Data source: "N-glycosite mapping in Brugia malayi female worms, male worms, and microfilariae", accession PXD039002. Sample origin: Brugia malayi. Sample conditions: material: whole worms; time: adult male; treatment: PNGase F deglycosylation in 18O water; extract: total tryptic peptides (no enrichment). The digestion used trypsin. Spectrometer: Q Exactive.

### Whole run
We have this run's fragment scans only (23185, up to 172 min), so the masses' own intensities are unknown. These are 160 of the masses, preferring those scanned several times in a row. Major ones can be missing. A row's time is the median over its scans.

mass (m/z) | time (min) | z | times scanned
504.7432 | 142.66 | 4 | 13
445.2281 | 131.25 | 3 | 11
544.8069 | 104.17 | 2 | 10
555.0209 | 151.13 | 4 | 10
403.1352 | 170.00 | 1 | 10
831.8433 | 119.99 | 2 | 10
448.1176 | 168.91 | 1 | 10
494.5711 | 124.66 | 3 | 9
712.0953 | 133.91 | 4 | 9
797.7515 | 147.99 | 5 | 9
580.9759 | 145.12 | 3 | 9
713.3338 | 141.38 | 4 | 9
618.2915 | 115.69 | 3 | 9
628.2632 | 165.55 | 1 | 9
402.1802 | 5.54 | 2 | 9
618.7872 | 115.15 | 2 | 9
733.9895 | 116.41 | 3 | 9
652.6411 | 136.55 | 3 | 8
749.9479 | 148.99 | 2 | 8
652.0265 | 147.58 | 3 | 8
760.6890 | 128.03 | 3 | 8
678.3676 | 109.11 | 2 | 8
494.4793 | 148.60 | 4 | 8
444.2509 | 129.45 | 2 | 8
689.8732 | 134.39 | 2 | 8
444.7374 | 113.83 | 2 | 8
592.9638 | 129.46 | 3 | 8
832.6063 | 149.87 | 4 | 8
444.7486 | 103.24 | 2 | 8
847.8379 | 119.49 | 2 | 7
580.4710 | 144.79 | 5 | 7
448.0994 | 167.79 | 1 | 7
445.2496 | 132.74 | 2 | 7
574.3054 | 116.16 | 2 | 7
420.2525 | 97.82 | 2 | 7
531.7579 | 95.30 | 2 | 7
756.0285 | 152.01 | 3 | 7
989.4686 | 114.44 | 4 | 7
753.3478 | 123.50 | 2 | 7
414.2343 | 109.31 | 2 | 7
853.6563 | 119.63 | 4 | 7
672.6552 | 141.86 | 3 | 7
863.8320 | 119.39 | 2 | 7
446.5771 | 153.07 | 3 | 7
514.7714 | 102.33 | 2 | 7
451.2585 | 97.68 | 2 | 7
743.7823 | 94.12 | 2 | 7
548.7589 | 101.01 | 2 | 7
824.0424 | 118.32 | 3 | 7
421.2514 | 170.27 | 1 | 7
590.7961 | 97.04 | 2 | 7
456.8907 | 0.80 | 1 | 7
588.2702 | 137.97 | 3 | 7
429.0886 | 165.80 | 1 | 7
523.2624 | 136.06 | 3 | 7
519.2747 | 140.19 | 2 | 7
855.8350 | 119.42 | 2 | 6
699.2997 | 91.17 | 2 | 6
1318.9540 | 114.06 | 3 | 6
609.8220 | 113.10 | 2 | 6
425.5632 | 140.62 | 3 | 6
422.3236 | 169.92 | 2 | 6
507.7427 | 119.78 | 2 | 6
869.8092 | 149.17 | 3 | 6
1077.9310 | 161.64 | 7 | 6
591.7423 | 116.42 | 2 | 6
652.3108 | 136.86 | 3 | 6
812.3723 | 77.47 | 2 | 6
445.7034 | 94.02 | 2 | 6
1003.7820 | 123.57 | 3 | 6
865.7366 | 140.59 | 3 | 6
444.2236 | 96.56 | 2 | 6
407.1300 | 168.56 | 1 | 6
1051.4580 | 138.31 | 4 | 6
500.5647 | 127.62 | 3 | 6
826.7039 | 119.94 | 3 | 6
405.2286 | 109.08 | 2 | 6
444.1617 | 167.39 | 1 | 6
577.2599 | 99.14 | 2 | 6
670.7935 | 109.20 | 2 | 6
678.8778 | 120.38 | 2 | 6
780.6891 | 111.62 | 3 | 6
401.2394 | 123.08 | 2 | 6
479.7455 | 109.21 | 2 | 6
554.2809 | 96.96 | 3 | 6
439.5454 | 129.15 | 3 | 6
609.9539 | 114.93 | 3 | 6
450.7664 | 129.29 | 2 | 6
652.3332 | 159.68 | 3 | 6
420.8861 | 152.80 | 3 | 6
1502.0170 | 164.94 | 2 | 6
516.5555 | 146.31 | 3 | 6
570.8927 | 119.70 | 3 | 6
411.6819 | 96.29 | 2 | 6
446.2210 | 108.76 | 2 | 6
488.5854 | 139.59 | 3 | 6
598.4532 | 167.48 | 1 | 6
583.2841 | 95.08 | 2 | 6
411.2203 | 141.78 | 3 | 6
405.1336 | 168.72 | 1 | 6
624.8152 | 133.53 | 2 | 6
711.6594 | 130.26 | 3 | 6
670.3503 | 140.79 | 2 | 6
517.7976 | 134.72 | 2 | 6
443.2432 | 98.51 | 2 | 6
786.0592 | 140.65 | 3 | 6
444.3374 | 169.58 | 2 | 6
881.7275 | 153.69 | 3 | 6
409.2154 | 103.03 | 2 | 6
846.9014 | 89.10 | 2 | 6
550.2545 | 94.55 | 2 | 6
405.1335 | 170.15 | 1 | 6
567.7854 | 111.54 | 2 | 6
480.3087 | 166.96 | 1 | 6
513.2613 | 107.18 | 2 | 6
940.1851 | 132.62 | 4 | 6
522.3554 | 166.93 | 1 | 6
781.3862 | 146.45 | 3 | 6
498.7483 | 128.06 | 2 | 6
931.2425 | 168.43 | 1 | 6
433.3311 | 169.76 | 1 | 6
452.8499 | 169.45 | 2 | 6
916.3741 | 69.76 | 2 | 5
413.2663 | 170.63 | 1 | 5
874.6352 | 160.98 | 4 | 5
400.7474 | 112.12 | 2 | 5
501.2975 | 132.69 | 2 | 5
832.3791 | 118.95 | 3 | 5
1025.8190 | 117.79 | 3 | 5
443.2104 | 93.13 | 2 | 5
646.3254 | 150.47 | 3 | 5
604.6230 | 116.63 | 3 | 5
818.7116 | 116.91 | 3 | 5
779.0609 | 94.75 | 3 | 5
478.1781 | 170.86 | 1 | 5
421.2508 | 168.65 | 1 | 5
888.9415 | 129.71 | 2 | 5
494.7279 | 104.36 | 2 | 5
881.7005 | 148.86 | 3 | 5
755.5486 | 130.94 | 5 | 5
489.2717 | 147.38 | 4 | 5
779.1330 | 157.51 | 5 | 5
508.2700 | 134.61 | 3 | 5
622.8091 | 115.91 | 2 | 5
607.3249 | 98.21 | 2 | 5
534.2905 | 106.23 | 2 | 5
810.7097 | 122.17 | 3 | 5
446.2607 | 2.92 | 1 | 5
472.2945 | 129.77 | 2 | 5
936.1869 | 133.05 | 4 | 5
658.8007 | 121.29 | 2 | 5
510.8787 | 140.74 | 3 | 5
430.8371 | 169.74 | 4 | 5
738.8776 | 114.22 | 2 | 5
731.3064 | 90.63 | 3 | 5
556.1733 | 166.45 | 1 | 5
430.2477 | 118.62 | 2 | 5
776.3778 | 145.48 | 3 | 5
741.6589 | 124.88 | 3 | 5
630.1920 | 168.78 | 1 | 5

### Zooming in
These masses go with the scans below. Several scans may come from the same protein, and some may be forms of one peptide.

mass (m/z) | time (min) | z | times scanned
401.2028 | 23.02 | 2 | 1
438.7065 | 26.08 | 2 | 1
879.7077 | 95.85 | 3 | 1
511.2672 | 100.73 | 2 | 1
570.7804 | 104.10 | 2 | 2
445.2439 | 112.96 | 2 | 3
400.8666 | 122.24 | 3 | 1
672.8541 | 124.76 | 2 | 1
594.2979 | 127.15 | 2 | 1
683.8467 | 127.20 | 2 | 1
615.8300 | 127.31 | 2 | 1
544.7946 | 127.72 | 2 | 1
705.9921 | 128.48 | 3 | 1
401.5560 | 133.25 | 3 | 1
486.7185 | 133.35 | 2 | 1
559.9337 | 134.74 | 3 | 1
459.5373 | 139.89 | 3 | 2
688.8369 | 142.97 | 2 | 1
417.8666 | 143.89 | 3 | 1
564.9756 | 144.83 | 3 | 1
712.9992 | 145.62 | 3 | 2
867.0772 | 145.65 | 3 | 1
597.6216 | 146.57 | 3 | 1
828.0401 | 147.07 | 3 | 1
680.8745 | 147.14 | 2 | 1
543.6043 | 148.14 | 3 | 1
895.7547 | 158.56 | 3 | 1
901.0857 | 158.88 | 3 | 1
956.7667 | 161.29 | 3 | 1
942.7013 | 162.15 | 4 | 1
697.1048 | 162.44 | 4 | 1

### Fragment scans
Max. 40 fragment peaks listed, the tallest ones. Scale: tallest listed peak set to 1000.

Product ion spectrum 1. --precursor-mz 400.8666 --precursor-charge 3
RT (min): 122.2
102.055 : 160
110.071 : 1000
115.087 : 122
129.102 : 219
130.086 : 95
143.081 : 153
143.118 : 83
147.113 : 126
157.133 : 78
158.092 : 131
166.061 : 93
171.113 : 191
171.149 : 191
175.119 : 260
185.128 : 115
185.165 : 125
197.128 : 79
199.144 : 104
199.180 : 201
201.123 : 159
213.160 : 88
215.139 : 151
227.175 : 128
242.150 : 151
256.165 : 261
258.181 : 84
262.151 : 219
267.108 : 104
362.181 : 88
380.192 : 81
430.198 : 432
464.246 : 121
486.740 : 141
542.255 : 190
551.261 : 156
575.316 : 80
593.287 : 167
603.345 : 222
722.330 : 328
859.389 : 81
ID: VEIHEESTTR
Probability correct: 99%
Not ruled out: none found
Ions assigned: 175.119 is y1 +R; 464.246 is y4 +STT; 593.287 is y5 +E; 722.330 is y6 +E; 859.389 is y7 +H; 430.198 is y7 2+; 486.740 is y8 2+ +I; 551.261 is y9 2+ +E; 158.092 is y1-NH3; 542.255 is y9-H2O 2+; 201.123 is a2; 267.108 is int(HE); 362.181 is int(EIH-H2O); 380.192 is int(EIH); 102.055 is immonium E; 110.071 is immonium H

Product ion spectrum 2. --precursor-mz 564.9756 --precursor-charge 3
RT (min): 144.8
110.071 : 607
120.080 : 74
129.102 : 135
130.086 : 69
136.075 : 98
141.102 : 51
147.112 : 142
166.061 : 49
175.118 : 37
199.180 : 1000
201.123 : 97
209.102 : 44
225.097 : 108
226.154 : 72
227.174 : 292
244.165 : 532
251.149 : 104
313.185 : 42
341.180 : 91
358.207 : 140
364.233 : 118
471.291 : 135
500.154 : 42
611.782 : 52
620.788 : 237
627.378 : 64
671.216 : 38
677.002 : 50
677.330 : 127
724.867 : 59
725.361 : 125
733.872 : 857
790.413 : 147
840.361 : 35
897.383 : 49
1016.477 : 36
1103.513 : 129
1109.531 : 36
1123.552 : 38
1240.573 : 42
ID: LIIIHSC(cam)DNGVINPK
Probability correct: 99%
Not ruled out: none found
Ions assigned: 147.112 is y1 +K; 244.165 is y2 +P; 358.207 is y3 +N; 471.291 is y4 +I; 627.378 is y6 +GV; 1016.477 is y9 +C(cam)DN; 1103.513 is y10 +S; 1240.573 is y11 +H; 620.788 is y11 2+; 677.330 is y12 2+ +I; 733.872 is y13 2+ +I; 790.413 is y14 2+ +I; 227.174 is b2 +LI; 1123.552 is b10; 129.102 is y1-H2O; 130.086 is y1-NH3; 226.154 is y2-H2O; 341.180 is y3-NH3; 611.782 is y11-H2O 2+; 724.867 is y13-H2O 2+; 725.361 is y13-NH3 2+; 199.180 is a2; 225.097 is int(HS); 251.149 is int(IH); 364.233 is int(IIH); 500.154 is int(HSC(cam)D); 110.071 is immonium H

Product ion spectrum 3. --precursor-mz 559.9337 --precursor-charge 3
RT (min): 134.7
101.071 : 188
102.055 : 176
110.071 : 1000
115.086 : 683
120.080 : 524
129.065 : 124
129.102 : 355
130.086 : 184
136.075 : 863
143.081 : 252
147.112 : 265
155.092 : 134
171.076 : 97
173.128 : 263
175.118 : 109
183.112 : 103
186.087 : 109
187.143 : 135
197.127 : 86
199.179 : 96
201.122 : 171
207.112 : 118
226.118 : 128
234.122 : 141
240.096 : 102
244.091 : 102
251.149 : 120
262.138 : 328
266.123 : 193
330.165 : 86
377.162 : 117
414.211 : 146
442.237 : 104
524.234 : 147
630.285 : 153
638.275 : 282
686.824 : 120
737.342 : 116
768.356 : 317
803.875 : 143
ID: AAYLHQEQVNFDDK
Probability correct: 99%
Not ruled out: none found
Ions assigned: 147.112 is y1 +K; 262.138 is y2 +D; 377.162 is y3 +D; 524.234 is y4 +F; 638.275 is y5 +N; 737.342 is y6 +V; 630.285 is y10 2+; 686.824 is y11 2+ +L; 768.356 is y12 2+ +Y; 803.875 is y13 2+ +A; 143.081 is b2 +AA; 129.102 is y1-H2O; 130.086 is y1-NH3; 115.086 is a2; 251.149 is int(LH); 266.123 is int(HQ); 414.211 is int(YLH); 101.071 is immonium Q; 102.055 is immonium E; 110.071 is immonium H; 120.080 is immonium F; 136.075 is immonium Y

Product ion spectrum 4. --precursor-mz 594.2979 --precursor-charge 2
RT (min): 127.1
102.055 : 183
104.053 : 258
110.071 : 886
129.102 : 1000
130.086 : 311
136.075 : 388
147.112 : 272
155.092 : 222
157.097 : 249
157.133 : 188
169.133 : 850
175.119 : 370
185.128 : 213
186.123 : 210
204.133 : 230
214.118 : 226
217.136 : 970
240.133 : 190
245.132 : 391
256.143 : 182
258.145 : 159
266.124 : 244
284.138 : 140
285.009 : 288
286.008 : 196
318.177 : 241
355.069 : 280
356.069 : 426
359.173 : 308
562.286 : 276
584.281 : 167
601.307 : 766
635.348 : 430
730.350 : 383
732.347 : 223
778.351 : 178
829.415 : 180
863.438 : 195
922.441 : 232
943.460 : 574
ID: IMNVEPWNGK
Probability correct: 99%
Not ruled out: none found
Ions assigned: 147.112 is y1 +K; 204.133 is y2 +G; 318.177 is y3 +N; 601.307 is y5 +PW; 730.350 is y6 +E; 829.415 is y7 +V; 943.460 is y8 +N; 245.132 is b2 +IM; 359.173 is b3 +N; 129.102 is y1-H2O; 130.086 is y1-NH3; 186.123 is y2-H2O; 584.281 is y5-NH3; 217.136 is a2; 102.055 is immonium E; 104.053 is immonium M

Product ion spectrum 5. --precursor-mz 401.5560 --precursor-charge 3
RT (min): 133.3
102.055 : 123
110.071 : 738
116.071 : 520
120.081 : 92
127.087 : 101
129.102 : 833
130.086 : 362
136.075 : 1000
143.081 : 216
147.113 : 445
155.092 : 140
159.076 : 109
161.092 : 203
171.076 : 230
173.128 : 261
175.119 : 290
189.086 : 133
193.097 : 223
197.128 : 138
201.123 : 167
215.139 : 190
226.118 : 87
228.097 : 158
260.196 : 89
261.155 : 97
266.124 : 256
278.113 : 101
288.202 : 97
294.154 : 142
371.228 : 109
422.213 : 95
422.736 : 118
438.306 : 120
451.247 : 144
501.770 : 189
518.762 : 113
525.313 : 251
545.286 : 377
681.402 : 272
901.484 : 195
ID: ISTGYGVHQLK
Probability correct: 99%
Not ruled out: none found
Ions assigned: 147.113 is y1 +K; 260.196 is y2 +L; 525.313 is y4 +HQ; 681.402 is y6 +GV; 422.736 is y7 2+ +Y; 901.484 is y8 +G; 451.247 is y8 2+; 501.770 is y9 2+ +T; 545.286 is y10 2+ +S; 201.123 is b2 +IS; 129.102 is y1-H2O; 130.086 is y1-NH3; 371.228 is y3-NH3; 173.128 is a2; 159.076 is int(TG); 161.092 is int(ST-CO); 171.076 is int(ST-H2O); 189.086 is int(ST); 266.124 is int(HQ); 278.113 is int(GYG); 294.154 is int(GVH); 422.213 is int(GVHQ); 110.071 is immonium H; 136.075 is immonium Y

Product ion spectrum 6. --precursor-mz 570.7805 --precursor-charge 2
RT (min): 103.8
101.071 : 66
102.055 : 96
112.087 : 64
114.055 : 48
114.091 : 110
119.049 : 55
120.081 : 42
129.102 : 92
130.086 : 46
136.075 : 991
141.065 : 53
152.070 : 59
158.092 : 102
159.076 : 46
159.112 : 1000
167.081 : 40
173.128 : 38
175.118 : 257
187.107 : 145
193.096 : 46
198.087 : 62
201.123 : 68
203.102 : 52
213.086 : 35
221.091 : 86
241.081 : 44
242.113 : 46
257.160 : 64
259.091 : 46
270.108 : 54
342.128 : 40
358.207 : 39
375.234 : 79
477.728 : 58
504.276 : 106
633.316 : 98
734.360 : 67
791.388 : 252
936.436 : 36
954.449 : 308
ID: SVYGTEETVR
Probability correct: 99%
Not ruled out: none found
Ions assigned: 175.118 is y1 +R; 375.234 is y3 +TV; 504.276 is y4 +E; 633.316 is y5 +E; 734.360 is y6 +T; 791.388 is y7 +G; 954.449 is y8 +Y; 477.728 is y8 2+; 187.107 is b2 +SV; 158.092 is y1-NH3; 257.160 is y2-NH3; 358.207 is y3-NH3; 936.436 is y8-H2O; 159.112 is a2; 141.065 is int(GT-H2O); 159.076 is int(GT); 173.128 is int(TV-CO); 193.096 is int(YG-CO); 201.123 is int(TV); 221.091 is int(YG); 241.081 is int(EE-H2O); 259.091 is int(EE); 102.055 is immonium E; 112.087 is immonium R-NH3; 136.075 is immonium Y

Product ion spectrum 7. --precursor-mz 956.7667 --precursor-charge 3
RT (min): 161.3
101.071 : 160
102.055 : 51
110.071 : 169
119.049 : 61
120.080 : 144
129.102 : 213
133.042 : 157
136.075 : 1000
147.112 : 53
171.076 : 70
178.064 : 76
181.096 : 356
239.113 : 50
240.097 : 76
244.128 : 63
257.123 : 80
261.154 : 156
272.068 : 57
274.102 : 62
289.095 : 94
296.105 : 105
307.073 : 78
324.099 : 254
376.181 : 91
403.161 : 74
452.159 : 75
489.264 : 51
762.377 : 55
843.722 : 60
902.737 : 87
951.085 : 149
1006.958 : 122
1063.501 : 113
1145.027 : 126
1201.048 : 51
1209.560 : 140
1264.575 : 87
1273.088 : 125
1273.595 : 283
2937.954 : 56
ID: YC(cam)QQYINEEIDHGDVLEC(cam)LLDNK
Probability correct: 90%
Not ruled out: none found
Ions assigned: 147.112 is y1 +K; 261.154 is y2 +N; 376.181 is y3 +D; 489.264 is y4 +L; 762.377 is y6 +C(cam)L; 1006.958 is y17 2+; 1063.501 is y18 2+ +I; 1145.027 is y19 2+ +Y; 1273.088 is y21 2+ +QQ; 324.099 is b2 +YC(cam); 452.159 is b3 +Q; 129.102 is y1-H2O; 244.128 is y2-NH3; 1264.575 is y21-NH3 2+; 296.105 is a2; 951.085 is precursor-NH3 3+; 257.123 is int(QQ); 289.095 is int(C(cam)Q); 403.161 is int(LEC(cam)); 101.071 is immonium Q; 102.055 is immonium E; 110.071 is immonium H; 133.042 is immonium C(cam); 136.075 is immonium Y; 1273.595 is y21 2+ isotope

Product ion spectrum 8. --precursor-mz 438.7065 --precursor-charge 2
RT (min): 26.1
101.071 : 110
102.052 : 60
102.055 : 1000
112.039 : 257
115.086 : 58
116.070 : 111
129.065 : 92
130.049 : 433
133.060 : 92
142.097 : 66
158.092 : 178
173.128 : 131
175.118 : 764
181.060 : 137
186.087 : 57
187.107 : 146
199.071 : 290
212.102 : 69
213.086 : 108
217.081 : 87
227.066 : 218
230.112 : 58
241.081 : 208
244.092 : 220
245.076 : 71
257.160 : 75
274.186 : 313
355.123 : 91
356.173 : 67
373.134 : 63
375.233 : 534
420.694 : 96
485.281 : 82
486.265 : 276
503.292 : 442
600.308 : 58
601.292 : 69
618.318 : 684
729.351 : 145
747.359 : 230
ID: (ac)-SEDQTVR
Probability correct: 99%
Not ruled out: none found
Ions assigned: 175.118 is y1 +R; 274.186 is y2 +V; 375.233 is y3 +T; 503.292 is y4 +Q; 618.318 is y5 +D; 747.359 is y6 +E; 130.049 is b1 +(ac)-S; 158.092 is y1-NH3; 257.160 is y2-NH3; 485.281 is y4-H2O; 486.265 is y4-NH3; 600.308 is y5-H2O; 601.292 is y5-NH3; 729.351 is y6-H2O; 241.081 is b2-H2O; 102.055 is a1; 212.102 is int(QT-H2O); 217.081 is int(ED-CO); 227.066 is int(ED-H2O); 230.112 is int(QT); 244.092 is int(DQ); 245.076 is int(ED); 355.123 is int(EDQ-H2O); 373.134 is int(EDQ); 101.071 is immonium Q

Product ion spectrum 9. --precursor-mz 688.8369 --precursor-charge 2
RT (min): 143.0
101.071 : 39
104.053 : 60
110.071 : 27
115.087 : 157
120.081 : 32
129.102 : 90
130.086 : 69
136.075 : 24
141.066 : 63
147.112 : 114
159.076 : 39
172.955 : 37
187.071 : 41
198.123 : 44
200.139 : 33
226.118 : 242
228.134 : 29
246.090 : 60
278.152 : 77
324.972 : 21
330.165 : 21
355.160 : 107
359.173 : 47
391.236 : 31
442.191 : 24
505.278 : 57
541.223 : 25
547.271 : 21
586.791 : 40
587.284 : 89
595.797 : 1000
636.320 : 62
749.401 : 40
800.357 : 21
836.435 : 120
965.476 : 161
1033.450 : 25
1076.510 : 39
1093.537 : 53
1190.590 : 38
ID: ADPQESLMNLMK
Probability correct: 90%
Not ruled out: none found
Ions assigned: 147.112 is y1 +K; 278.152 is y2 +M; 391.236 is y3 +L; 505.278 is y4 +N; 636.320 is y5 +M; 749.401 is y6 +L; 836.435 is y7 +S; 965.476 is y8 +E; 1093.537 is y9 +Q; 547.271 is y9 2+; 1190.590 is y10 +P; 595.797 is y10 2+; 187.071 is b2 +AD; 541.223 is b5 +PQE; 129.102 is y1-H2O; 130.086 is y1-NH3; 1076.510 is y9-NH3; 586.791 is y10-H2O 2+; 587.284 is y10-NH3 2+; 159.076 is a2; 198.123 is int(PQ-CO); 200.139 is int(NL-CO); 226.118 is int(PQ); 228.134 is int(NL); 246.090 is int(MN); 330.165 is int(ESL); 355.160 is int(PQE); 359.173 is int(LMN); 442.191 is int(PQES); 101.071 is immonium Q; 104.053 is immonium M

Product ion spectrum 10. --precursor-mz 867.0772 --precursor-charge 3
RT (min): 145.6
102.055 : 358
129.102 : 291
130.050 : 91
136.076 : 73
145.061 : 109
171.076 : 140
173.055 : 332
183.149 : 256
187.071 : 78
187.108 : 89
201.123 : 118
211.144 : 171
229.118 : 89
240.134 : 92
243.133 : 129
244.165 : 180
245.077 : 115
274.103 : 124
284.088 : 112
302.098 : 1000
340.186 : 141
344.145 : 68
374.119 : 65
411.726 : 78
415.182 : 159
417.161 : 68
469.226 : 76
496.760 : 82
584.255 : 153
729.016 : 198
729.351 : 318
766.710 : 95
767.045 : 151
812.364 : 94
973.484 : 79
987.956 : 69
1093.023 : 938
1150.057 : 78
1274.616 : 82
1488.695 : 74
ID: DGELPLEEDIDVSDVDLDEEKPK
Probability correct: 90%
Not ruled out: none found
Ions assigned: 244.165 is y2 +PK; 973.484 is y8; 1274.616 is y11 +SDV; 1488.695 is y13 +DV; 987.956 is y17 2+; 1093.023 is y19 2+ +PL; 766.710 is y20 3+ +L; 173.055 is b2 +DG; 302.098 is b3 +E; 415.182 is b4 +L; 129.102 is y1-H2O; 284.088 is b3-H2O; 145.061 is a2; 274.103 is a3; 183.149 is int(LP-CO); 187.071 is int(GE); 187.108 is int(VS); 201.123 is int(DI-CO); 211.144 is int(LP); 229.118 is int(DI); 243.133 is int(EL); 245.077 is int(ED); 340.186 is int(ELP); 344.145 is int(DID); 374.119 is int(EED); 417.161 is int(DVSD); 469.226 is int(PLEE); 584.255 is int(PLEED); 102.055 is immonium E; 767.045 is y20 3+ isotope

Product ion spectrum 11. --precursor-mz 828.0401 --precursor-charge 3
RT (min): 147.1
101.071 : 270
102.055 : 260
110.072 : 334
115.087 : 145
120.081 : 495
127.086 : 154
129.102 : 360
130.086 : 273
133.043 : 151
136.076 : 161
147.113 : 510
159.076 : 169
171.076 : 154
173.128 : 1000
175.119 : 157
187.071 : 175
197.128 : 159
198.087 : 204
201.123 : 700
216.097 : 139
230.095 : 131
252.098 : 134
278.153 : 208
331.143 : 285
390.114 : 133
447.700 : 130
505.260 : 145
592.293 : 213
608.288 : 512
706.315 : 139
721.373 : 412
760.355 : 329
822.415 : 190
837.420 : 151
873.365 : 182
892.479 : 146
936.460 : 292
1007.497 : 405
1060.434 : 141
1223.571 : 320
ID: SLIDGPC(cam)AMDAQSEANTLGC(cam)LMK
Probability correct: 90%
Not ruled out: none found
Ions assigned: 147.113 is y1 +K; 278.153 is y2 +M; 608.288 is y5 +GC(cam)L; 721.373 is y6 +L; 822.415 is y7 +T; 936.460 is y8 +N; 1007.497 is y9 +A; 1223.571 is y11 +SE; 201.123 is b2 +SL; 1060.434 is b10; 129.102 is y1-H2O; 130.086 is y1-NH3; 173.128 is a2; 159.076 is int(DA-CO); 187.071 is int(DA); 198.087 is int(QS-H2O); 216.097 is int(QS); 331.143 is int(LGC(cam)); 101.071 is immonium Q; 102.055 is immonium E; 133.043 is immonium C(cam)

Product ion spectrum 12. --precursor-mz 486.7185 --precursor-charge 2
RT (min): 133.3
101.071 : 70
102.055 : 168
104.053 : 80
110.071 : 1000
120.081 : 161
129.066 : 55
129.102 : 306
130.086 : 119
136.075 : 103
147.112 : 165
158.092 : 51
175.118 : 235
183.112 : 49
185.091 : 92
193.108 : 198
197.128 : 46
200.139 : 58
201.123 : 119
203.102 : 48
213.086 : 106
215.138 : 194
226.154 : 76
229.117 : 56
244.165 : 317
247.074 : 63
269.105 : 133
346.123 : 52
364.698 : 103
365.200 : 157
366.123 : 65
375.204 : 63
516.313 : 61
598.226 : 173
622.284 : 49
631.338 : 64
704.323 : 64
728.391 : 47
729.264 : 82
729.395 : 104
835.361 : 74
ID: HMDVDMPK
Probability correct: 99%
Not ruled out: none found
Ions assigned: 147.112 is y1 +K; 244.165 is y2 +P; 375.204 is y3 +M; 704.323 is y6 +DVD; 835.361 is y7 +M; 269.105 is b2 +HM; 598.226 is b5 +DVD; 729.264 is b6 +M; 129.102 is y1-H2O; 130.086 is y1-NH3; 226.154 is y2-H2O; 366.123 is b3-H2O; 247.074 is int(MD); 104.053 is immonium M; 110.071 is immonium H

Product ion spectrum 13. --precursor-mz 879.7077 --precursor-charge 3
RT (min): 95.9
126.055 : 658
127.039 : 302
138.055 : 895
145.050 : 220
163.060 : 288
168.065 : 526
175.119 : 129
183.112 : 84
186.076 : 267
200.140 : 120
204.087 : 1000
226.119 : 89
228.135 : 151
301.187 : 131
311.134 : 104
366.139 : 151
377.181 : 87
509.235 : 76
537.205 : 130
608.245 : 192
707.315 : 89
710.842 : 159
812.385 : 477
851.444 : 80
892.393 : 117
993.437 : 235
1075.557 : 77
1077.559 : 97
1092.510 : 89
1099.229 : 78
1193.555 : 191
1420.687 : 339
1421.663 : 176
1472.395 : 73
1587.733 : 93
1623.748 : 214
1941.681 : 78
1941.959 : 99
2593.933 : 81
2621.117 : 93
ID: N(HexNAc2Hex5)ITVTGQVAC(cam)SDR
Probability correct: 90%
Not ruled out: none found
Ions assigned: 175.119 is y1 +R; 377.181 is y3 +SD; 537.205 is y4 +C(cam); 608.245 is y5 +A; 707.315 is y6 +V; 892.393 is y8 +GQ; 993.437 is y9 +T; 1092.510 is y10 +V; 1193.555 is y11 +T; 228.135 is b2 +NI; 200.140 is a2; 301.187 is a3; 138.055 is ox HexNAc fragment; 168.065 is ox HexNAc-2H2O; 186.076 is ox HexNAc-H2O; 204.087 is ox HexNAc; 366.139 is ox HexHexNAc; 710.842 is Y0 2+; 812.385 is Y1 2+; 1420.687 is Y0; 1623.748 is Y1

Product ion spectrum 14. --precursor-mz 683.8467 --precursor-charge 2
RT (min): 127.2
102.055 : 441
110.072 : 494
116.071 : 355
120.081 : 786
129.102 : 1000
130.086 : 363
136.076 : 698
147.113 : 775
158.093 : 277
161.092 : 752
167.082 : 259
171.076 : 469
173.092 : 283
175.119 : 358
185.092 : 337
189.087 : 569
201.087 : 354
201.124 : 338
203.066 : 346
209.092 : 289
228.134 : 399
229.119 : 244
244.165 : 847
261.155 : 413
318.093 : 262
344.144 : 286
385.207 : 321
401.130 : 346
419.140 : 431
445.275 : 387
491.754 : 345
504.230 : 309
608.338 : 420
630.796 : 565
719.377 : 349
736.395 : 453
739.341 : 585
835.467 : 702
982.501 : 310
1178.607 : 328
ID: TSDDIVQYALNK
Probability correct: 99%
Not ruled out: none found
Ions assigned: 147.113 is y1 +K; 261.155 is y2 +N; 445.275 is y4 +AL; 608.338 is y5 +Y; 736.395 is y6 +Q; 835.467 is y7 +V; 1178.607 is y10 +DDI; 189.087 is b2 +TS; 419.140 is b4 +DD; 129.102 is y1-H2O; 130.086 is y1-NH3; 719.377 is y6-NH3; 171.076 is b2-H2O; 401.130 is b4-H2O; 161.092 is a2; 201.124 is int(DI-CO); 203.066 is int(SD); 228.134 is int(VQ); 229.119 is int(DI); 318.093 is int(SDD); 344.144 is int(DDI); 136.076 is immonium Y

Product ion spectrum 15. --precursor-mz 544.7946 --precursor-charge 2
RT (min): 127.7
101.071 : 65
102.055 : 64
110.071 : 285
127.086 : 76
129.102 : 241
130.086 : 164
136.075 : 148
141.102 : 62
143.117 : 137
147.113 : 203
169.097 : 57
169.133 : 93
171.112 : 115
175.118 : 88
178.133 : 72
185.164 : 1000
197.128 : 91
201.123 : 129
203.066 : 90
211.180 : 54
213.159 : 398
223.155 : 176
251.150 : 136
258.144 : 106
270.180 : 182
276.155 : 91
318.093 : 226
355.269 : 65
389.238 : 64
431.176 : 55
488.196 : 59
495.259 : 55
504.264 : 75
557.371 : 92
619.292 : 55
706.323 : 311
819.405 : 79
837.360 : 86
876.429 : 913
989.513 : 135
ID: VLGISDDLEK
Probability correct: 99%
Not ruled out: none found
Ions assigned: 147.113 is y1 +K; 276.155 is y2 +E; 389.238 is y3 +L; 504.264 is y4 +D; 619.292 is y5 +D; 706.323 is y6 +S; 819.405 is y7 +I; 876.429 is y8 +G; 989.513 is y9 +L; 495.259 is y9 2+; 213.159 is b2 +VL; 270.180 is b3 +G; 129.102 is y1-H2O; 130.086 is y1-NH3; 258.144 is y2-H2O; 185.164 is a2; 143.117 is int(LG-CO); 171.112 is int(LG); 201.123 is int(IS); 203.066 is int(SD); 318.093 is int(SDD); 431.176 is int(ISDD); 102.055 is immonium E

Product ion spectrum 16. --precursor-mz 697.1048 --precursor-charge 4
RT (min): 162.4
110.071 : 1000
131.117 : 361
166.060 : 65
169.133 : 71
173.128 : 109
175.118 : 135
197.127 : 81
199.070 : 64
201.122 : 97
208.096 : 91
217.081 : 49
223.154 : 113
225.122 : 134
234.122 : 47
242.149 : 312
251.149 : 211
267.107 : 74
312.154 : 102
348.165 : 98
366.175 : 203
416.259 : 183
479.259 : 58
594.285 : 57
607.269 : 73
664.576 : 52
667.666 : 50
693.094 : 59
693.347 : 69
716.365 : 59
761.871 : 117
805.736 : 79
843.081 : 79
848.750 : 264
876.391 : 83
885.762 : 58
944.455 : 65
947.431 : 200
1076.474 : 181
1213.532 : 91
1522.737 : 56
ID: LQESLVDIHLDPVLHEAC(cam)ANDIQR
Probability correct: 99%
Not ruled out: none found
Ions assigned: 175.118 is y1 +R; 416.259 is y3 +IQ; 716.365 is y6 +AND; 876.391 is y7 +C(cam); 947.431 is y8 +A; 1076.474 is y9 +E; 1213.532 is y10 +H; 607.269 is y10 2+; 1522.737 is y13 +PVL; 761.871 is y13 2+; 944.455 is y16 2+ +HLD; 667.666 is y17 3+ +I; 805.736 is y21 3+; 848.750 is y22 3+ +E; 242.149 is b2 +LQ; 225.122 is b2-NH3; 169.133 is int(PV-CO); 173.128 is int(SL-CO); 197.127 is int(PV); 199.070 is int(ES-H2O); 201.122 is int(SL); 217.081 is int(ES); 223.154 is int(IH-CO); 251.149 is int(IH); 267.107 is int(HE); 312.154 is int(DPV); 366.175 is int(DIH); 479.259 is int(DIHL); 110.071 is immonium H

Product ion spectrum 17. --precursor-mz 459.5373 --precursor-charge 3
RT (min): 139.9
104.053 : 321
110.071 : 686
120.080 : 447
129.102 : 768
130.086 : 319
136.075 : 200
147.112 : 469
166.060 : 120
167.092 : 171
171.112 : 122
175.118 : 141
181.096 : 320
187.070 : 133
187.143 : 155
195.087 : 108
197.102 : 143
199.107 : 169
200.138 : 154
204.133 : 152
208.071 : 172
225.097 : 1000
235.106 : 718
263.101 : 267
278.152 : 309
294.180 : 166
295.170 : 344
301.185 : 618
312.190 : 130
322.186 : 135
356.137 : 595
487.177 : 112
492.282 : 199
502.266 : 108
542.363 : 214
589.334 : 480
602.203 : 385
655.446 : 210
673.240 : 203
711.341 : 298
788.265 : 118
ID: SHMMDADPTLMK
Probability correct: 99%
Not ruled out: none found
Ions assigned: 147.112 is y1 +K; 278.152 is y2 +M; 492.282 is y4 +TL; 589.334 is y5 +P; 295.170 is y5 2+; 225.097 is b2 +SH; 356.137 is b3 +M; 487.177 is b4 +M; 602.203 is b5 +D; 673.240 is b6 +A; 788.265 is b7 +D; 129.102 is y1-H2O; 130.086 is y1-NH3; 197.102 is a2; 171.112 is int(PT-CO); 181.096 is int(PT-H2O); 187.070 is int(DA); 199.107 is int(PT); 294.180 is int(PTL-H2O); 312.190 is int(PTL); 104.053 is immonium M; 110.071 is immonium H

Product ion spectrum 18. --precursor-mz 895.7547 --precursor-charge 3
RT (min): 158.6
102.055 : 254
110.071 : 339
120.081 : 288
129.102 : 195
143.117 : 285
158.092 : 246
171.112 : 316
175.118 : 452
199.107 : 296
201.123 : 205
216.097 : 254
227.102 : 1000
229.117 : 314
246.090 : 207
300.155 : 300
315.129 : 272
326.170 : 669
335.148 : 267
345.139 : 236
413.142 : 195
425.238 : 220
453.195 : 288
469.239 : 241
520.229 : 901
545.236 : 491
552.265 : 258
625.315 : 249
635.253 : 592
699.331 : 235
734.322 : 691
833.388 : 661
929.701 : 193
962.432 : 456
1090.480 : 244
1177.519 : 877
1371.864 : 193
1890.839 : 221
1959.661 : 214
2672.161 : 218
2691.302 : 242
ID: VAENMPEPEVVEAISQEVVDNAC(cam)R
Probability correct: 99%
Not ruled out: none found
Ions assigned: 175.118 is y1 +R; 335.148 is y2 +C(cam); 520.229 is y4 +NA; 635.253 is y5 +D; 734.322 is y6 +V; 833.388 is y7 +V; 962.432 is y8 +E; 1090.480 is y9 +Q; 1177.519 is y10 +S; 171.112 is b2 +VA; 300.155 is b3 +E; 545.236 is b5 +NM; 158.092 is y1-NH3; 143.117 is a2; 199.107 is int(PE-CO); 201.123 is int(IS); 216.097 is int(SQ); 227.102 is int(PE); 229.117 is int(EV); 246.090 is int(NM); 315.129 is int(AEN); 326.170 is int(PEV); 345.139 is int(SQE); 425.238 is int(PEVV); 453.195 is int(PEPE); 552.265 is int(PEPEV); 625.315 is int(PEVVEA); 102.055 is immonium E

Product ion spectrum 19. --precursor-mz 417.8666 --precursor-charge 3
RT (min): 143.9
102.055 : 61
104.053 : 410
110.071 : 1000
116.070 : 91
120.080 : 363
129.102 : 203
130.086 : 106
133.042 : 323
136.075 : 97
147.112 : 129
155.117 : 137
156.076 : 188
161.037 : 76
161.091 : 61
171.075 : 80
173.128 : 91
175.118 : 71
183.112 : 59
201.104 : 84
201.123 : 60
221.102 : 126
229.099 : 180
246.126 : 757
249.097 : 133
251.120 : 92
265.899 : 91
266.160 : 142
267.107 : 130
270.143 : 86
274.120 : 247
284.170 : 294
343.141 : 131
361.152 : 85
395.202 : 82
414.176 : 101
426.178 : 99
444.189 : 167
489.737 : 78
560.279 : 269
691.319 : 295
ID: C(cam)LSTVMFEHK
Probability correct: 99%
Not ruled out: none found
Ions assigned: 147.112 is y1 +K; 284.170 is y2 +H; 560.279 is y4 +FE; 691.319 is y5 +M; 489.737 is y8 2+ +STV; 274.120 is b2 +C(cam)L; 361.152 is b3 +S; 129.102 is y1-H2O; 130.086 is y1-NH3; 266.160 is y2-H2O; 395.202 is y3-H2O; 343.141 is b3-H2O; 444.189 is b4-H2O; 133.042 is a1; 246.126 is a2; 173.128 is int(LS-CO); 183.112 is int(LS-H2O); 201.123 is int(LS); 249.097 is int(EH-H2O); 267.107 is int(EH); 414.176 is int(FEH); 102.055 is immonium E; 104.053 is immonium M; 110.071 is immonium H; 120.080 is immonium F

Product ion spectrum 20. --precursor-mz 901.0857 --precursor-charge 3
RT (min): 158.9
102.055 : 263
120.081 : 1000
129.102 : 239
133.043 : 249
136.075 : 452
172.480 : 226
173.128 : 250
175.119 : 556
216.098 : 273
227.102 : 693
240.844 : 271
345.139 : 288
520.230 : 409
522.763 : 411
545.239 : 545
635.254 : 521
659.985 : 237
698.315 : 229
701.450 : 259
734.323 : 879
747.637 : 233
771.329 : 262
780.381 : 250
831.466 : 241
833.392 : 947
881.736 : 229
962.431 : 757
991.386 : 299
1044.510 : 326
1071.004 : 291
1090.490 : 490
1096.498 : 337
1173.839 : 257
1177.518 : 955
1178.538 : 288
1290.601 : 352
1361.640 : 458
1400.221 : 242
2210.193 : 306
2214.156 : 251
Relative to scan 18, this peptide measures about 15.99 Da heavier. The peaks in common include scan 18's y1, y4, y5, y6, y7, y8, y9 and y10.
ID: VAENM(ox)PEPEVVEAISQEVVDNAC(cam)R
Probability correct: 85%
Not ruled out: none found
Ions assigned: 175.119 is y1 +R; 520.230 is y4 +NAC(cam); 635.254 is y5 +D; 734.323 is y6 +V; 833.392 is y7 +V; 962.431 is y8 +E; 1090.490 is y9 +Q; 1177.518 is y10 +S; 1290.601 is y11 +I; 1361.640 is y12 +A; 1071.004 is y19 2+; 216.098 is int(SQ); 227.102 is int(PE); 345.139 is int(SQE); 102.055 is immonium E; 133.043 is immonium C(cam)

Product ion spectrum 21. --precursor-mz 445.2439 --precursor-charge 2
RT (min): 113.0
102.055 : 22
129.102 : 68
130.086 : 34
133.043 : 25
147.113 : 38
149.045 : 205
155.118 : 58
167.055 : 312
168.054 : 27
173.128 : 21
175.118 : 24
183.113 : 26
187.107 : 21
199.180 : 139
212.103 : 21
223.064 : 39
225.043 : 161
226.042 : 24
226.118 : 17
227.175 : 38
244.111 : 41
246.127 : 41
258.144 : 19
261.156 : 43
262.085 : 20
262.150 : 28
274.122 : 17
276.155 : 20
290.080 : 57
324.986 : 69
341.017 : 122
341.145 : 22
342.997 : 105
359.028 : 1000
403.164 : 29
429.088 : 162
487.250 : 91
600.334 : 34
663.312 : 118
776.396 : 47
ID: ILC(cam)EINK
Probability correct: 65%
Not ruled out: none found
Ions assigned: 147.113 is y1 +K; 261.156 is y2 +N; 663.312 is y5 +C(cam)EI; 776.396 is y6 +L; 227.175 is b2 +IL; 129.102 is y1-H2O; 130.086 is y1-NH3; 199.180 is a2; 102.055 is immonium E; 133.043 is immonium C(cam)

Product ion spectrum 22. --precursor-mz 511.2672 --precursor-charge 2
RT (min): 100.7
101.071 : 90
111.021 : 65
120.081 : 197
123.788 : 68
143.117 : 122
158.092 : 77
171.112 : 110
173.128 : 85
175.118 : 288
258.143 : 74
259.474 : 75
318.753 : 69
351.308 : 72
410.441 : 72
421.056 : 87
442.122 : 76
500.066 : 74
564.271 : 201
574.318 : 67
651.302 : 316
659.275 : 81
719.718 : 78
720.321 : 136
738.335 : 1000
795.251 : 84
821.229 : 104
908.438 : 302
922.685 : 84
ID: LGISSSSQSR
Probability correct: 99%
Not ruled out: none found
Ions assigned: 175.118 is y1 +R; 564.271 is y5; 651.302 is y6 +S; 738.335 is y7 +S; 908.438 is y9 +GI; 171.112 is b2 +LG; 158.092 is y1-NH3; 720.321 is y7-H2O; 143.117 is a2; 258.143 is int(GIS); 101.071 is immonium Q

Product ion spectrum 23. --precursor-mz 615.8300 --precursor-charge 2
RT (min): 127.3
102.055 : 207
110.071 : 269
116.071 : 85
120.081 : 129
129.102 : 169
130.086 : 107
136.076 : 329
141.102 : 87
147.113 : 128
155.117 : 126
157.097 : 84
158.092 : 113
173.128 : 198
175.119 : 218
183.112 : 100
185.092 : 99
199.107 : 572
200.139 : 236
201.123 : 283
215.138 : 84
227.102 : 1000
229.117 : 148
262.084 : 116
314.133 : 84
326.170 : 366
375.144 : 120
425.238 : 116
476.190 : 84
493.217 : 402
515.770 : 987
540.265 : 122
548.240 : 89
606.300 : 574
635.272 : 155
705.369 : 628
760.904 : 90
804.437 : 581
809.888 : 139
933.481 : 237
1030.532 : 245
ID: LSPEVVLTC(cam)GR
Probability correct: 99%
Not ruled out: none found
Ions assigned: 175.119 is y1 +R; 493.217 is y4 +TC(cam)G; 606.300 is y5 +L; 705.369 is y6 +V; 804.437 is y7 +V; 933.481 is y8 +E; 1030.532 is y9 +P; 515.770 is y9 2+; 201.123 is b2 +LS; 158.092 is y1-NH3; 375.144 is y3-NH3; 476.190 is y4-NH3; 183.112 is b2-H2O; 173.128 is a2; 157.097 is int(SP-CO); 185.092 is int(SP); 199.107 is int(PE-CO); 215.138 is int(LT); 227.102 is int(PE); 229.117 is int(EV); 262.084 is int(TC(cam)); 314.133 is int(SPE); 326.170 is int(PEV); 425.238 is int(PEVV); 102.055 is immonium E

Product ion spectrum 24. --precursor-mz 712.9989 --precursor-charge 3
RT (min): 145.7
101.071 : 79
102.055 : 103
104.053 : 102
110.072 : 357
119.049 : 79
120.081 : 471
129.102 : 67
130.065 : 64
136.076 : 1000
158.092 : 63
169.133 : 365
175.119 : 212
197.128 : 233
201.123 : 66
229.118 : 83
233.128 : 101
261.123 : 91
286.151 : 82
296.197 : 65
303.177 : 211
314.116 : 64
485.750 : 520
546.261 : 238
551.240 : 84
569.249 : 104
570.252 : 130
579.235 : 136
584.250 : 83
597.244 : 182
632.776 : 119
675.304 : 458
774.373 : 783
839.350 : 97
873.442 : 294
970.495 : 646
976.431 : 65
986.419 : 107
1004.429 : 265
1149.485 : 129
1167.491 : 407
ID: EAMQHPYFYPVVENEQR
Probability correct: 99%
Not ruled out: none found
Ions assigned: 175.119 is y1 +R; 303.177 is y2 +Q; 546.261 is y4 +NE; 675.304 is y5 +E; 774.373 is y6 +V; 873.442 is y7 +V; 970.495 is y8 +P; 485.750 is y8 2+; 597.244 is b5; 1004.429 is b8 +PYF; 1167.491 is b9 +Y; 584.250 is b9 2+; 632.776 is b10 2+ +P; 158.092 is y1-NH3; 286.151 is y2-NH3; 314.116 is b3-H2O; 579.235 is b5-H2O; 839.350 is b7-H2O; 986.419 is b8-H2O; 1149.485 is b9-H2O; 102.055 is a1; 569.249 is a5; 976.431 is a8; 169.133 is int(PV-CO); 197.128 is int(PV); 201.123 is int(VE-CO); 229.118 is int(VE); 233.128 is int(PY-CO); 261.123 is int(PY); 296.197 is int(PVV); 101.071 is immonium Q; 104.053 is immonium M; 110.072 is immonium H; 120.081 is immonium F; 136.076 is immonium Y

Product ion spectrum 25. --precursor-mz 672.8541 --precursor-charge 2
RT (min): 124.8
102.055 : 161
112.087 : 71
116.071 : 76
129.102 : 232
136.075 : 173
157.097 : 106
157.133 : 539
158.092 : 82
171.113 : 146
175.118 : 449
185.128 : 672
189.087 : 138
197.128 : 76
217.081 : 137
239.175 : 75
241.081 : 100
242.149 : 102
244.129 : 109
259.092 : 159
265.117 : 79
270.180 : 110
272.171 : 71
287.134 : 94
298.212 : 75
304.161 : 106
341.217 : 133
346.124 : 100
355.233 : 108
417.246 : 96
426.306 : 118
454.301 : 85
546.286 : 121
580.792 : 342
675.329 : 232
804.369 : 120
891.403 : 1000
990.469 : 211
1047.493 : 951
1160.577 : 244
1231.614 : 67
ID: LAIGVSEEEIER
Probability correct: 99%
Not ruled out: none found
Ions assigned: 175.118 is y1 +R; 304.161 is y2 +E; 417.246 is y3 +I; 546.286 is y4 +E; 675.329 is y5 +E; 804.369 is y6 +E; 891.403 is y7 +S; 990.469 is y8 +V; 1047.493 is y9 +G; 1160.577 is y10 +I; 580.792 is y10 2+; 1231.614 is y11 +A; 185.128 is b2 +LA; 298.212 is b3 +I; 355.233 is b4 +G; 454.301 is b5 +V; 158.092 is y1-NH3; 287.134 is y2-NH3; 157.133 is a2; 426.306 is a5; 129.102 is int(GV-CO); 157.097 is int(GV); 171.113 is int(IG); 189.087 is int(SE-CO); 217.081 is int(SE); 241.081 is int(EE-H2O); 242.149 is int(AIG); 244.129 is int(GVS); 259.092 is int(EE); 270.180 is int(IGV); 341.217 is int(AIGV); 346.124 is int(SEE); 102.055 is immonium E; 112.087 is immonium R-NH3

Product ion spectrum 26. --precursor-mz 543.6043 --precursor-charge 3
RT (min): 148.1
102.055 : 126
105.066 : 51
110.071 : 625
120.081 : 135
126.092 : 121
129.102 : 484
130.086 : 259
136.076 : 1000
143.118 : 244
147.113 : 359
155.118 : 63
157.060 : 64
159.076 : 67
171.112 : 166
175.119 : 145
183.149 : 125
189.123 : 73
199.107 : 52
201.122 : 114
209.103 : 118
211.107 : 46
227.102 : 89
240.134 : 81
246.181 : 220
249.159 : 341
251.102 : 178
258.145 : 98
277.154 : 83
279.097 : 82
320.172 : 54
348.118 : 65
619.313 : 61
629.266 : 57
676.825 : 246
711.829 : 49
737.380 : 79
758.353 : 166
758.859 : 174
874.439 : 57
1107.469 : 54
ID: LYDYSLHATGFDVK
Probability correct: 99%
Not ruled out: none found
Ions assigned: 147.113 is y1 +K; 246.181 is y2 +V; 737.380 is y7; 874.439 is y8 +H; 619.313 is y11 2+ +YSL; 676.825 is y12 2+ +D; 758.353 is y13 2+ +Y; 277.154 is b2 +LY; 129.102 is y1-H2O; 130.086 is y1-NH3; 249.159 is a2; 159.076 is int(TG); 201.122 is int(SL); 209.103 is int(HA); 251.102 is int(YS); 279.097 is int(YD); 110.071 is immonium H; 120.081 is immonium F; 136.076 is immonium Y; 758.859 is y13 2+ isotope

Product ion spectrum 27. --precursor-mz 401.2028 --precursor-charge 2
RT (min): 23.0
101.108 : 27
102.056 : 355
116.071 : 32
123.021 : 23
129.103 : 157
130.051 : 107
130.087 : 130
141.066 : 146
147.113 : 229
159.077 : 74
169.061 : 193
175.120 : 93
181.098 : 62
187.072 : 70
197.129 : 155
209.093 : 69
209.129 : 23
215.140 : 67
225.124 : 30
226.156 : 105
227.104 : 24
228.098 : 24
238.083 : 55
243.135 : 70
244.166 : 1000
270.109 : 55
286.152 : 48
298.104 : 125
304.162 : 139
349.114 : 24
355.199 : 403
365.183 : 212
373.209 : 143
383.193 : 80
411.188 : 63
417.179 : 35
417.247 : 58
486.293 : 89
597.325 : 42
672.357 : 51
ID: EGELEPK
Probability correct: 99%
Not ruled out: none found
Ions assigned: 147.113 is y1 +K; 244.166 is y2 +P; 373.209 is y3 +E; 486.293 is y4 +L; 672.357 is y6 +GE; 187.072 is b2 +EG; 129.103 is y1-H2O; 130.087 is y1-NH3; 226.156 is y2-H2O; 355.199 is y3-H2O; 597.325 is y5-H2O; 169.061 is b2-H2O; 298.104 is b3-H2O; 411.188 is b4-H2O; 102.056 is a1; 159.077 is a2; 209.093 is int(EP-H2O); 215.140 is int(EL-CO); 225.124 is int(EL-H2O); 227.104 is int(EP); 243.135 is int(EL); 101.108 is immonium K

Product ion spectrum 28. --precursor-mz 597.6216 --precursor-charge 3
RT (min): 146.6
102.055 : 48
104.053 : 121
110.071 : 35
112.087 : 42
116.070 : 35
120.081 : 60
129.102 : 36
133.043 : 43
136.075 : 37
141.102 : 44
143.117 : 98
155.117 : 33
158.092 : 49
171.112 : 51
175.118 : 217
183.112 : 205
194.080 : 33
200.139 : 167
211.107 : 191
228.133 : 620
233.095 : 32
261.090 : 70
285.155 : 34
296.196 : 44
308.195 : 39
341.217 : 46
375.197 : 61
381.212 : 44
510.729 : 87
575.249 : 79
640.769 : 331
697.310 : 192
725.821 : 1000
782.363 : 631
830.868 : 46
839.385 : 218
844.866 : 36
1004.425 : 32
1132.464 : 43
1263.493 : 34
ID: LNIGLMEAC(cam)REEAER
Probability correct: 99%
Not ruled out: none found
Ions assigned: 175.118 is y1 +R; 375.197 is y3 +AE; 510.729 is y8 2+; 575.249 is y9 2+ +E; 640.769 is y10 2+ +M; 697.310 is y11 2+ +L; 725.821 is y12 2+ +G; 782.363 is y13 2+ +I; 839.385 is y14 2+ +N; 228.133 is b2 +LN; 341.217 is b3 +I; 158.092 is y1-NH3; 1132.464 is y9-NH3; 1263.493 is y10-NH3; 830.868 is y14-NH3 2+; 211.107 is b2-NH3; 381.212 is b4-NH3; 200.139 is a2; 143.117 is int(IG-CO); 171.112 is int(IG); 233.095 is int(ME-CO); 261.090 is int(ME); 285.155 is int(NIG); 102.055 is immonium E; 104.053 is immonium M; 112.087 is immonium R-NH3; 133.043 is immonium C(cam)

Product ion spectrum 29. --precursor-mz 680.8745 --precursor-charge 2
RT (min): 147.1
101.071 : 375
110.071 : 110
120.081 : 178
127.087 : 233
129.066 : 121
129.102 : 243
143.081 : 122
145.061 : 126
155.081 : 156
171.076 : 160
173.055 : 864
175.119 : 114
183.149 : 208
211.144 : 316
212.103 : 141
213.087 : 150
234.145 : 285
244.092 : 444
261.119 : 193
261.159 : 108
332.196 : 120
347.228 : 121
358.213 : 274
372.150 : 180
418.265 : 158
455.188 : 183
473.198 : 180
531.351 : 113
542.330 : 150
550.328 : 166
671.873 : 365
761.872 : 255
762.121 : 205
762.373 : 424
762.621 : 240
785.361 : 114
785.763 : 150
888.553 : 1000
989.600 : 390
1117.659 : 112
ID: DGAQTPLFLALSK
Probability correct: 99%
Not ruled out: none found
Ions assigned: 234.145 is y2 +SK; 347.228 is y3 +L; 418.265 is y4 +A; 531.351 is y5 +L; 888.553 is y8 +PLF; 989.600 is y9 +T; 1117.659 is y10 +Q; 173.055 is b2 +DG; 244.092 is b3 +A; 372.150 is b4 +Q; 473.198 is b5 +T; 129.102 is y1-H2O; 550.328 is y10-H2O 2+; 455.188 is b5-H2O; 145.061 is a2; 671.873 is precursor-H2O 2+; 129.066 is int(GA); 183.149 is int(PL-CO); 211.144 is int(PL); 261.159 is int(LF); 332.196 is int(FLA); 358.213 is int(PLF); 542.330 is int(PLFLA); 101.071 is immonium Q; 120.081 is immonium F

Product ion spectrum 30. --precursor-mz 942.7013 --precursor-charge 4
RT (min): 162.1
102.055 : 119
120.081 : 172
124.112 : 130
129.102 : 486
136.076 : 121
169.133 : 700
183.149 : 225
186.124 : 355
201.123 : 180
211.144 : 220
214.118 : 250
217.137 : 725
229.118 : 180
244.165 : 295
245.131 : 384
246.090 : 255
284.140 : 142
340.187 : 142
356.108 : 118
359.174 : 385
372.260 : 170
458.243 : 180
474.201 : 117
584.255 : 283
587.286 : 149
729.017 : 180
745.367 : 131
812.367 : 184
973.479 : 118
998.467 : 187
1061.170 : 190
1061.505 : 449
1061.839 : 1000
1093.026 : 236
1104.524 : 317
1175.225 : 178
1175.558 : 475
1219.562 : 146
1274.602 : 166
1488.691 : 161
Against scan 10, this peptide measures about 1168.57 Da heavier. Shared peaks include scan 10's y2, y8, y11, y13 and y19 2+.
ID: IMNVEPWNGKDGELPLEEDIDVSDVDLDEEKPK
Probability correct: 90%
Not ruled out: none found
Ions assigned: 244.165 is y2 +PK; 372.260 is y3 +K; 745.367 is y6 +DEE; 973.479 is y8 +DL; 1274.602 is y11 +SDV; 1488.691 is y13 +DV; 1093.026 is y19 2+; 729.017 is y19 3+; 1061.170 is y28 3+; 1175.225 is y31 3+ +NVE; 245.131 is b2 +IM; 359.174 is b3 +N; 458.243 is b4 +V; 587.286 is b5 +E; 129.102 is y1-H2O; 217.137 is a2; 340.187 is int(ELP); 474.201 is int(MNVE); 584.255 is int(PLEED); 102.055 is immonium E; 1061.505 is y28 3+ isotope; 1061.839 is y28 3+ 2nd isotope; 1175.558 is y31 3+ isotope

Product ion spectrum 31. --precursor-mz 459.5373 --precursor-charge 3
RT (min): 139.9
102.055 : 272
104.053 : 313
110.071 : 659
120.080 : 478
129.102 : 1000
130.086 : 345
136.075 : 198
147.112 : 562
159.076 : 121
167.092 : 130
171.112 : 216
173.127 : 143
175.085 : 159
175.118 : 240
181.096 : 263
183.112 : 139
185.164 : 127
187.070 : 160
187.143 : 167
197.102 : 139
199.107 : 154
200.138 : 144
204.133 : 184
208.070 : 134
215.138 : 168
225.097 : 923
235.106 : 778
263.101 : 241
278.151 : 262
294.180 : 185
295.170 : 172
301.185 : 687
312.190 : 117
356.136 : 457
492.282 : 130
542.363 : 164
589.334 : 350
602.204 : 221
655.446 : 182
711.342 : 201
Same precursor as scan 17 and at about the same time. The peaks in common include that scan's b2, b3, b5, y1, y2, y4, y5 and y5 2+.
ID: SHMMDADPTLMK
Probability correct: 99%
Not ruled out: none found
Ions assigned: 147.112 is y1 +K; 278.151 is y2 +M; 492.282 is y4 +TL; 589.334 is y5 +P; 295.170 is y5 2+; 225.097 is b2 +SH; 356.136 is b3 +M; 602.204 is b5 +MD; 129.102 is y1-H2O; 130.086 is y1-NH3; 197.102 is a2; 294.180 is int(PTL-H2O); 312.190 is int(PTL); 104.053 is immonium M; 110.071 is immonium H

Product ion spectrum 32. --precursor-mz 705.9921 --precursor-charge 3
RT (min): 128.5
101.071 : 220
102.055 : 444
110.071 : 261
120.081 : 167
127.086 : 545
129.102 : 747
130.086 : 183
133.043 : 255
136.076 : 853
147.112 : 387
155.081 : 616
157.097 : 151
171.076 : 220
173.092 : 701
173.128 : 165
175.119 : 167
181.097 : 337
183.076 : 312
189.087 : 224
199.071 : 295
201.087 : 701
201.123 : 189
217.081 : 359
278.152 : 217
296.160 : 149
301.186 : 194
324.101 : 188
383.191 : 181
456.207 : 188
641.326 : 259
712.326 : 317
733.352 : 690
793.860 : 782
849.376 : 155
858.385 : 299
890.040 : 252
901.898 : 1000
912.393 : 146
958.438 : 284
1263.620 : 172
ID: EALSEYC(cam)STDVKPTQEMK
Probability correct: 99%
Not ruled out: none found
Ions assigned: 147.112 is y1 +K; 278.152 is y2 +M; 733.352 is y6; 1263.620 is y11; 712.326 is y12 2+ +C(cam); 793.860 is y13 2+ +Y; 858.385 is y14 2+ +E; 901.898 is y15 2+ +S; 958.438 is y16 2+ +L; 201.087 is b2 +EA; 129.102 is y1-H2O; 130.086 is y1-NH3; 849.376 is y14-H2O 2+; 183.076 is b2-H2O; 296.160 is b3-H2O; 383.191 is b4-H2O; 102.055 is a1; 173.092 is a2; 171.076 is int(ST-H2O); 173.128 is int(LS-CO); 189.087 is int(ST); 199.071 is int(SE-H2O); 201.123 is int(LS); 217.081 is int(SE); 324.101 is int(YC(cam)); 456.207 is int(PTQE); 101.071 is immonium Q; 133.043 is immonium C(cam); 136.076 is immonium Y

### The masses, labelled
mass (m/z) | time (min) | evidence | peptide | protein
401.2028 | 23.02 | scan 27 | EGELEPK | Bm2468 (A0A0H5S1S2)
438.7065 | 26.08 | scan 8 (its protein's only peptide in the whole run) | (ac)-SEDQTVR | bma-rpl-33.2 (rests on one peptide)
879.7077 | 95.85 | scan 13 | N(HexNAc2Hex5)ITVTGQVAC(cam)SDR | Bm6282 (A0A7I4KKW7)
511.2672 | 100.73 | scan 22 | LGISSSSQSR | bma-pdi-6
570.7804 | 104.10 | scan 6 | SVYGTEETVR | bma-ucr-1
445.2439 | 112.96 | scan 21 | ILC(cam)EINK (uncertain) | bma-ucr-1, if the peptide is right
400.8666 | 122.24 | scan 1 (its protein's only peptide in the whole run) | VEIHEESTTR | bma-npp-25 (rests on one peptide)
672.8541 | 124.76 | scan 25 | LAIGVSEEEIER | bma-ucr-1
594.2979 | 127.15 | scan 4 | IMNVEPWNGK | bma-pdi-6
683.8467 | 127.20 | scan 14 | TSDDIVQYALNK | bma-pdi-6
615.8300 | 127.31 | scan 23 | LSPEVVLTC(cam)GR | Bm3368, isoform a (A0A0J9XWM0)
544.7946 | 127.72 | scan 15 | VLGISDDLEK | Bm3368, isoform a (A0A0J9XWM0)
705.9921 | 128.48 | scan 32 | EALSEYC(cam)STDVKPTQEMK | Bm3368, isoform a (A0A0J9XWM0)
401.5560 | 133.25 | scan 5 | ISTGYGVHQLK | bma-ucr-1
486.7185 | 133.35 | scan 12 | HMDVDMPK | Bm3368, isoform a (A0A0J9XWM0)
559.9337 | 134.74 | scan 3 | AAYLHQEQVNFDDK | Bm3368, isoform a (A0A0J9XWM0)
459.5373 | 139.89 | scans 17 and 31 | SHMMDADPTLMK | Bm3368, isoform a (A0A0J9XWM0)
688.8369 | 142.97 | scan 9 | ADPQESLMNLMK | Bm9133 (A0A0J9XLH0)
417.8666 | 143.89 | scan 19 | C(cam)LSTVMFEHK | Bm3368, isoform a (A0A0J9XWM0)
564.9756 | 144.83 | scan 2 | LIIIHSC(cam)DNGVINPK | Bm6282 (A0A7I4KKW7)
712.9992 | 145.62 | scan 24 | EAMQHPYFYPVVENEQR | bma-kin-3
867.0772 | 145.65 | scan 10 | DGELPLEEDIDVSDVDLDEEKPK | bma-pdi-6
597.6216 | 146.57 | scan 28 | LNIGLMEAC(cam)REEAER | Bm3368, isoform a (A0A0J9XWM0)
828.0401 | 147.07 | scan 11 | SLIDGPC(cam)AMDAQSEANTLGC(cam)LMK | Bm3368, isoform a (A0A0J9XWM0)
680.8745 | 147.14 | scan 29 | DGAQTPLFLALSK | Bm2229 (A0A0K0J508)
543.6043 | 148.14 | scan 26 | LYDYSLHATGFDVK | Bm2229 (A0A0K0J508)
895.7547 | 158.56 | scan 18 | VAENMPEPEVVEAISQEVVDNAC(cam)R | bma-pdi-6
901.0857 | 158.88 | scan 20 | VAENM(ox)PEPEVVEAISQEVVDNAC(cam)R | bma-pdi-6
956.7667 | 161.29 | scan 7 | YC(cam)QQYINEEIDHGDVLEC(cam)LLDNK | Bm3368, isoform a (A0A0J9XWM0)
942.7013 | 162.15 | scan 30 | IMNVEPWNGKDGELPLEEDIDVSDVDLDEEKPK | bma-pdi-6
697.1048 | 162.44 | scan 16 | LQESLVDIHLDPVLHEAC(cam)ANDIQR | Bm3368, isoform a (A0A0J9XWM0)

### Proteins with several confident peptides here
- Scans 2 and 13: 2 peptides of Bm6282 (Bm6282, A0A7I4KKW7). These scans cover residues 24-36 and 84-98 of its 134 residues.
- Scans 3, 7, 11, 12, 15, 16, 17, 19, 23, 28, 31 and 32: 11 peptides of Bm3368, isoform a (Bm3368, A0A0J9XWM0). These scans cover residues 420-430, 498-528, 630-647, 697-719, 774-793, 801-826, 936-950 and 1067-1090 of its 1195 residues.
- Scans 4, 10, 14, 18, 20, 22 and 30: 6 peptides of Protein disulfide-isomerase A6 homolog (bma-pdi-6, A0A0H5S7C9). These scans cover residues 135-144, 250-285 and 399-431 of its 435 residues.
- Scans 5, 6 and 25: 3 peptides of BMA-UCR-1 (bma-ucr-1, A0A0K0JET7). These scans cover residues 194-203, 325-335 and 375-386 of its 476 residues. Scan 21 may belong here too.
- Scans 26 and 29: 2 peptides of Bm2229 (Bm2229, A0A0K0J508). These scans cover residues 275-287 and 318-331 of its 333 residues.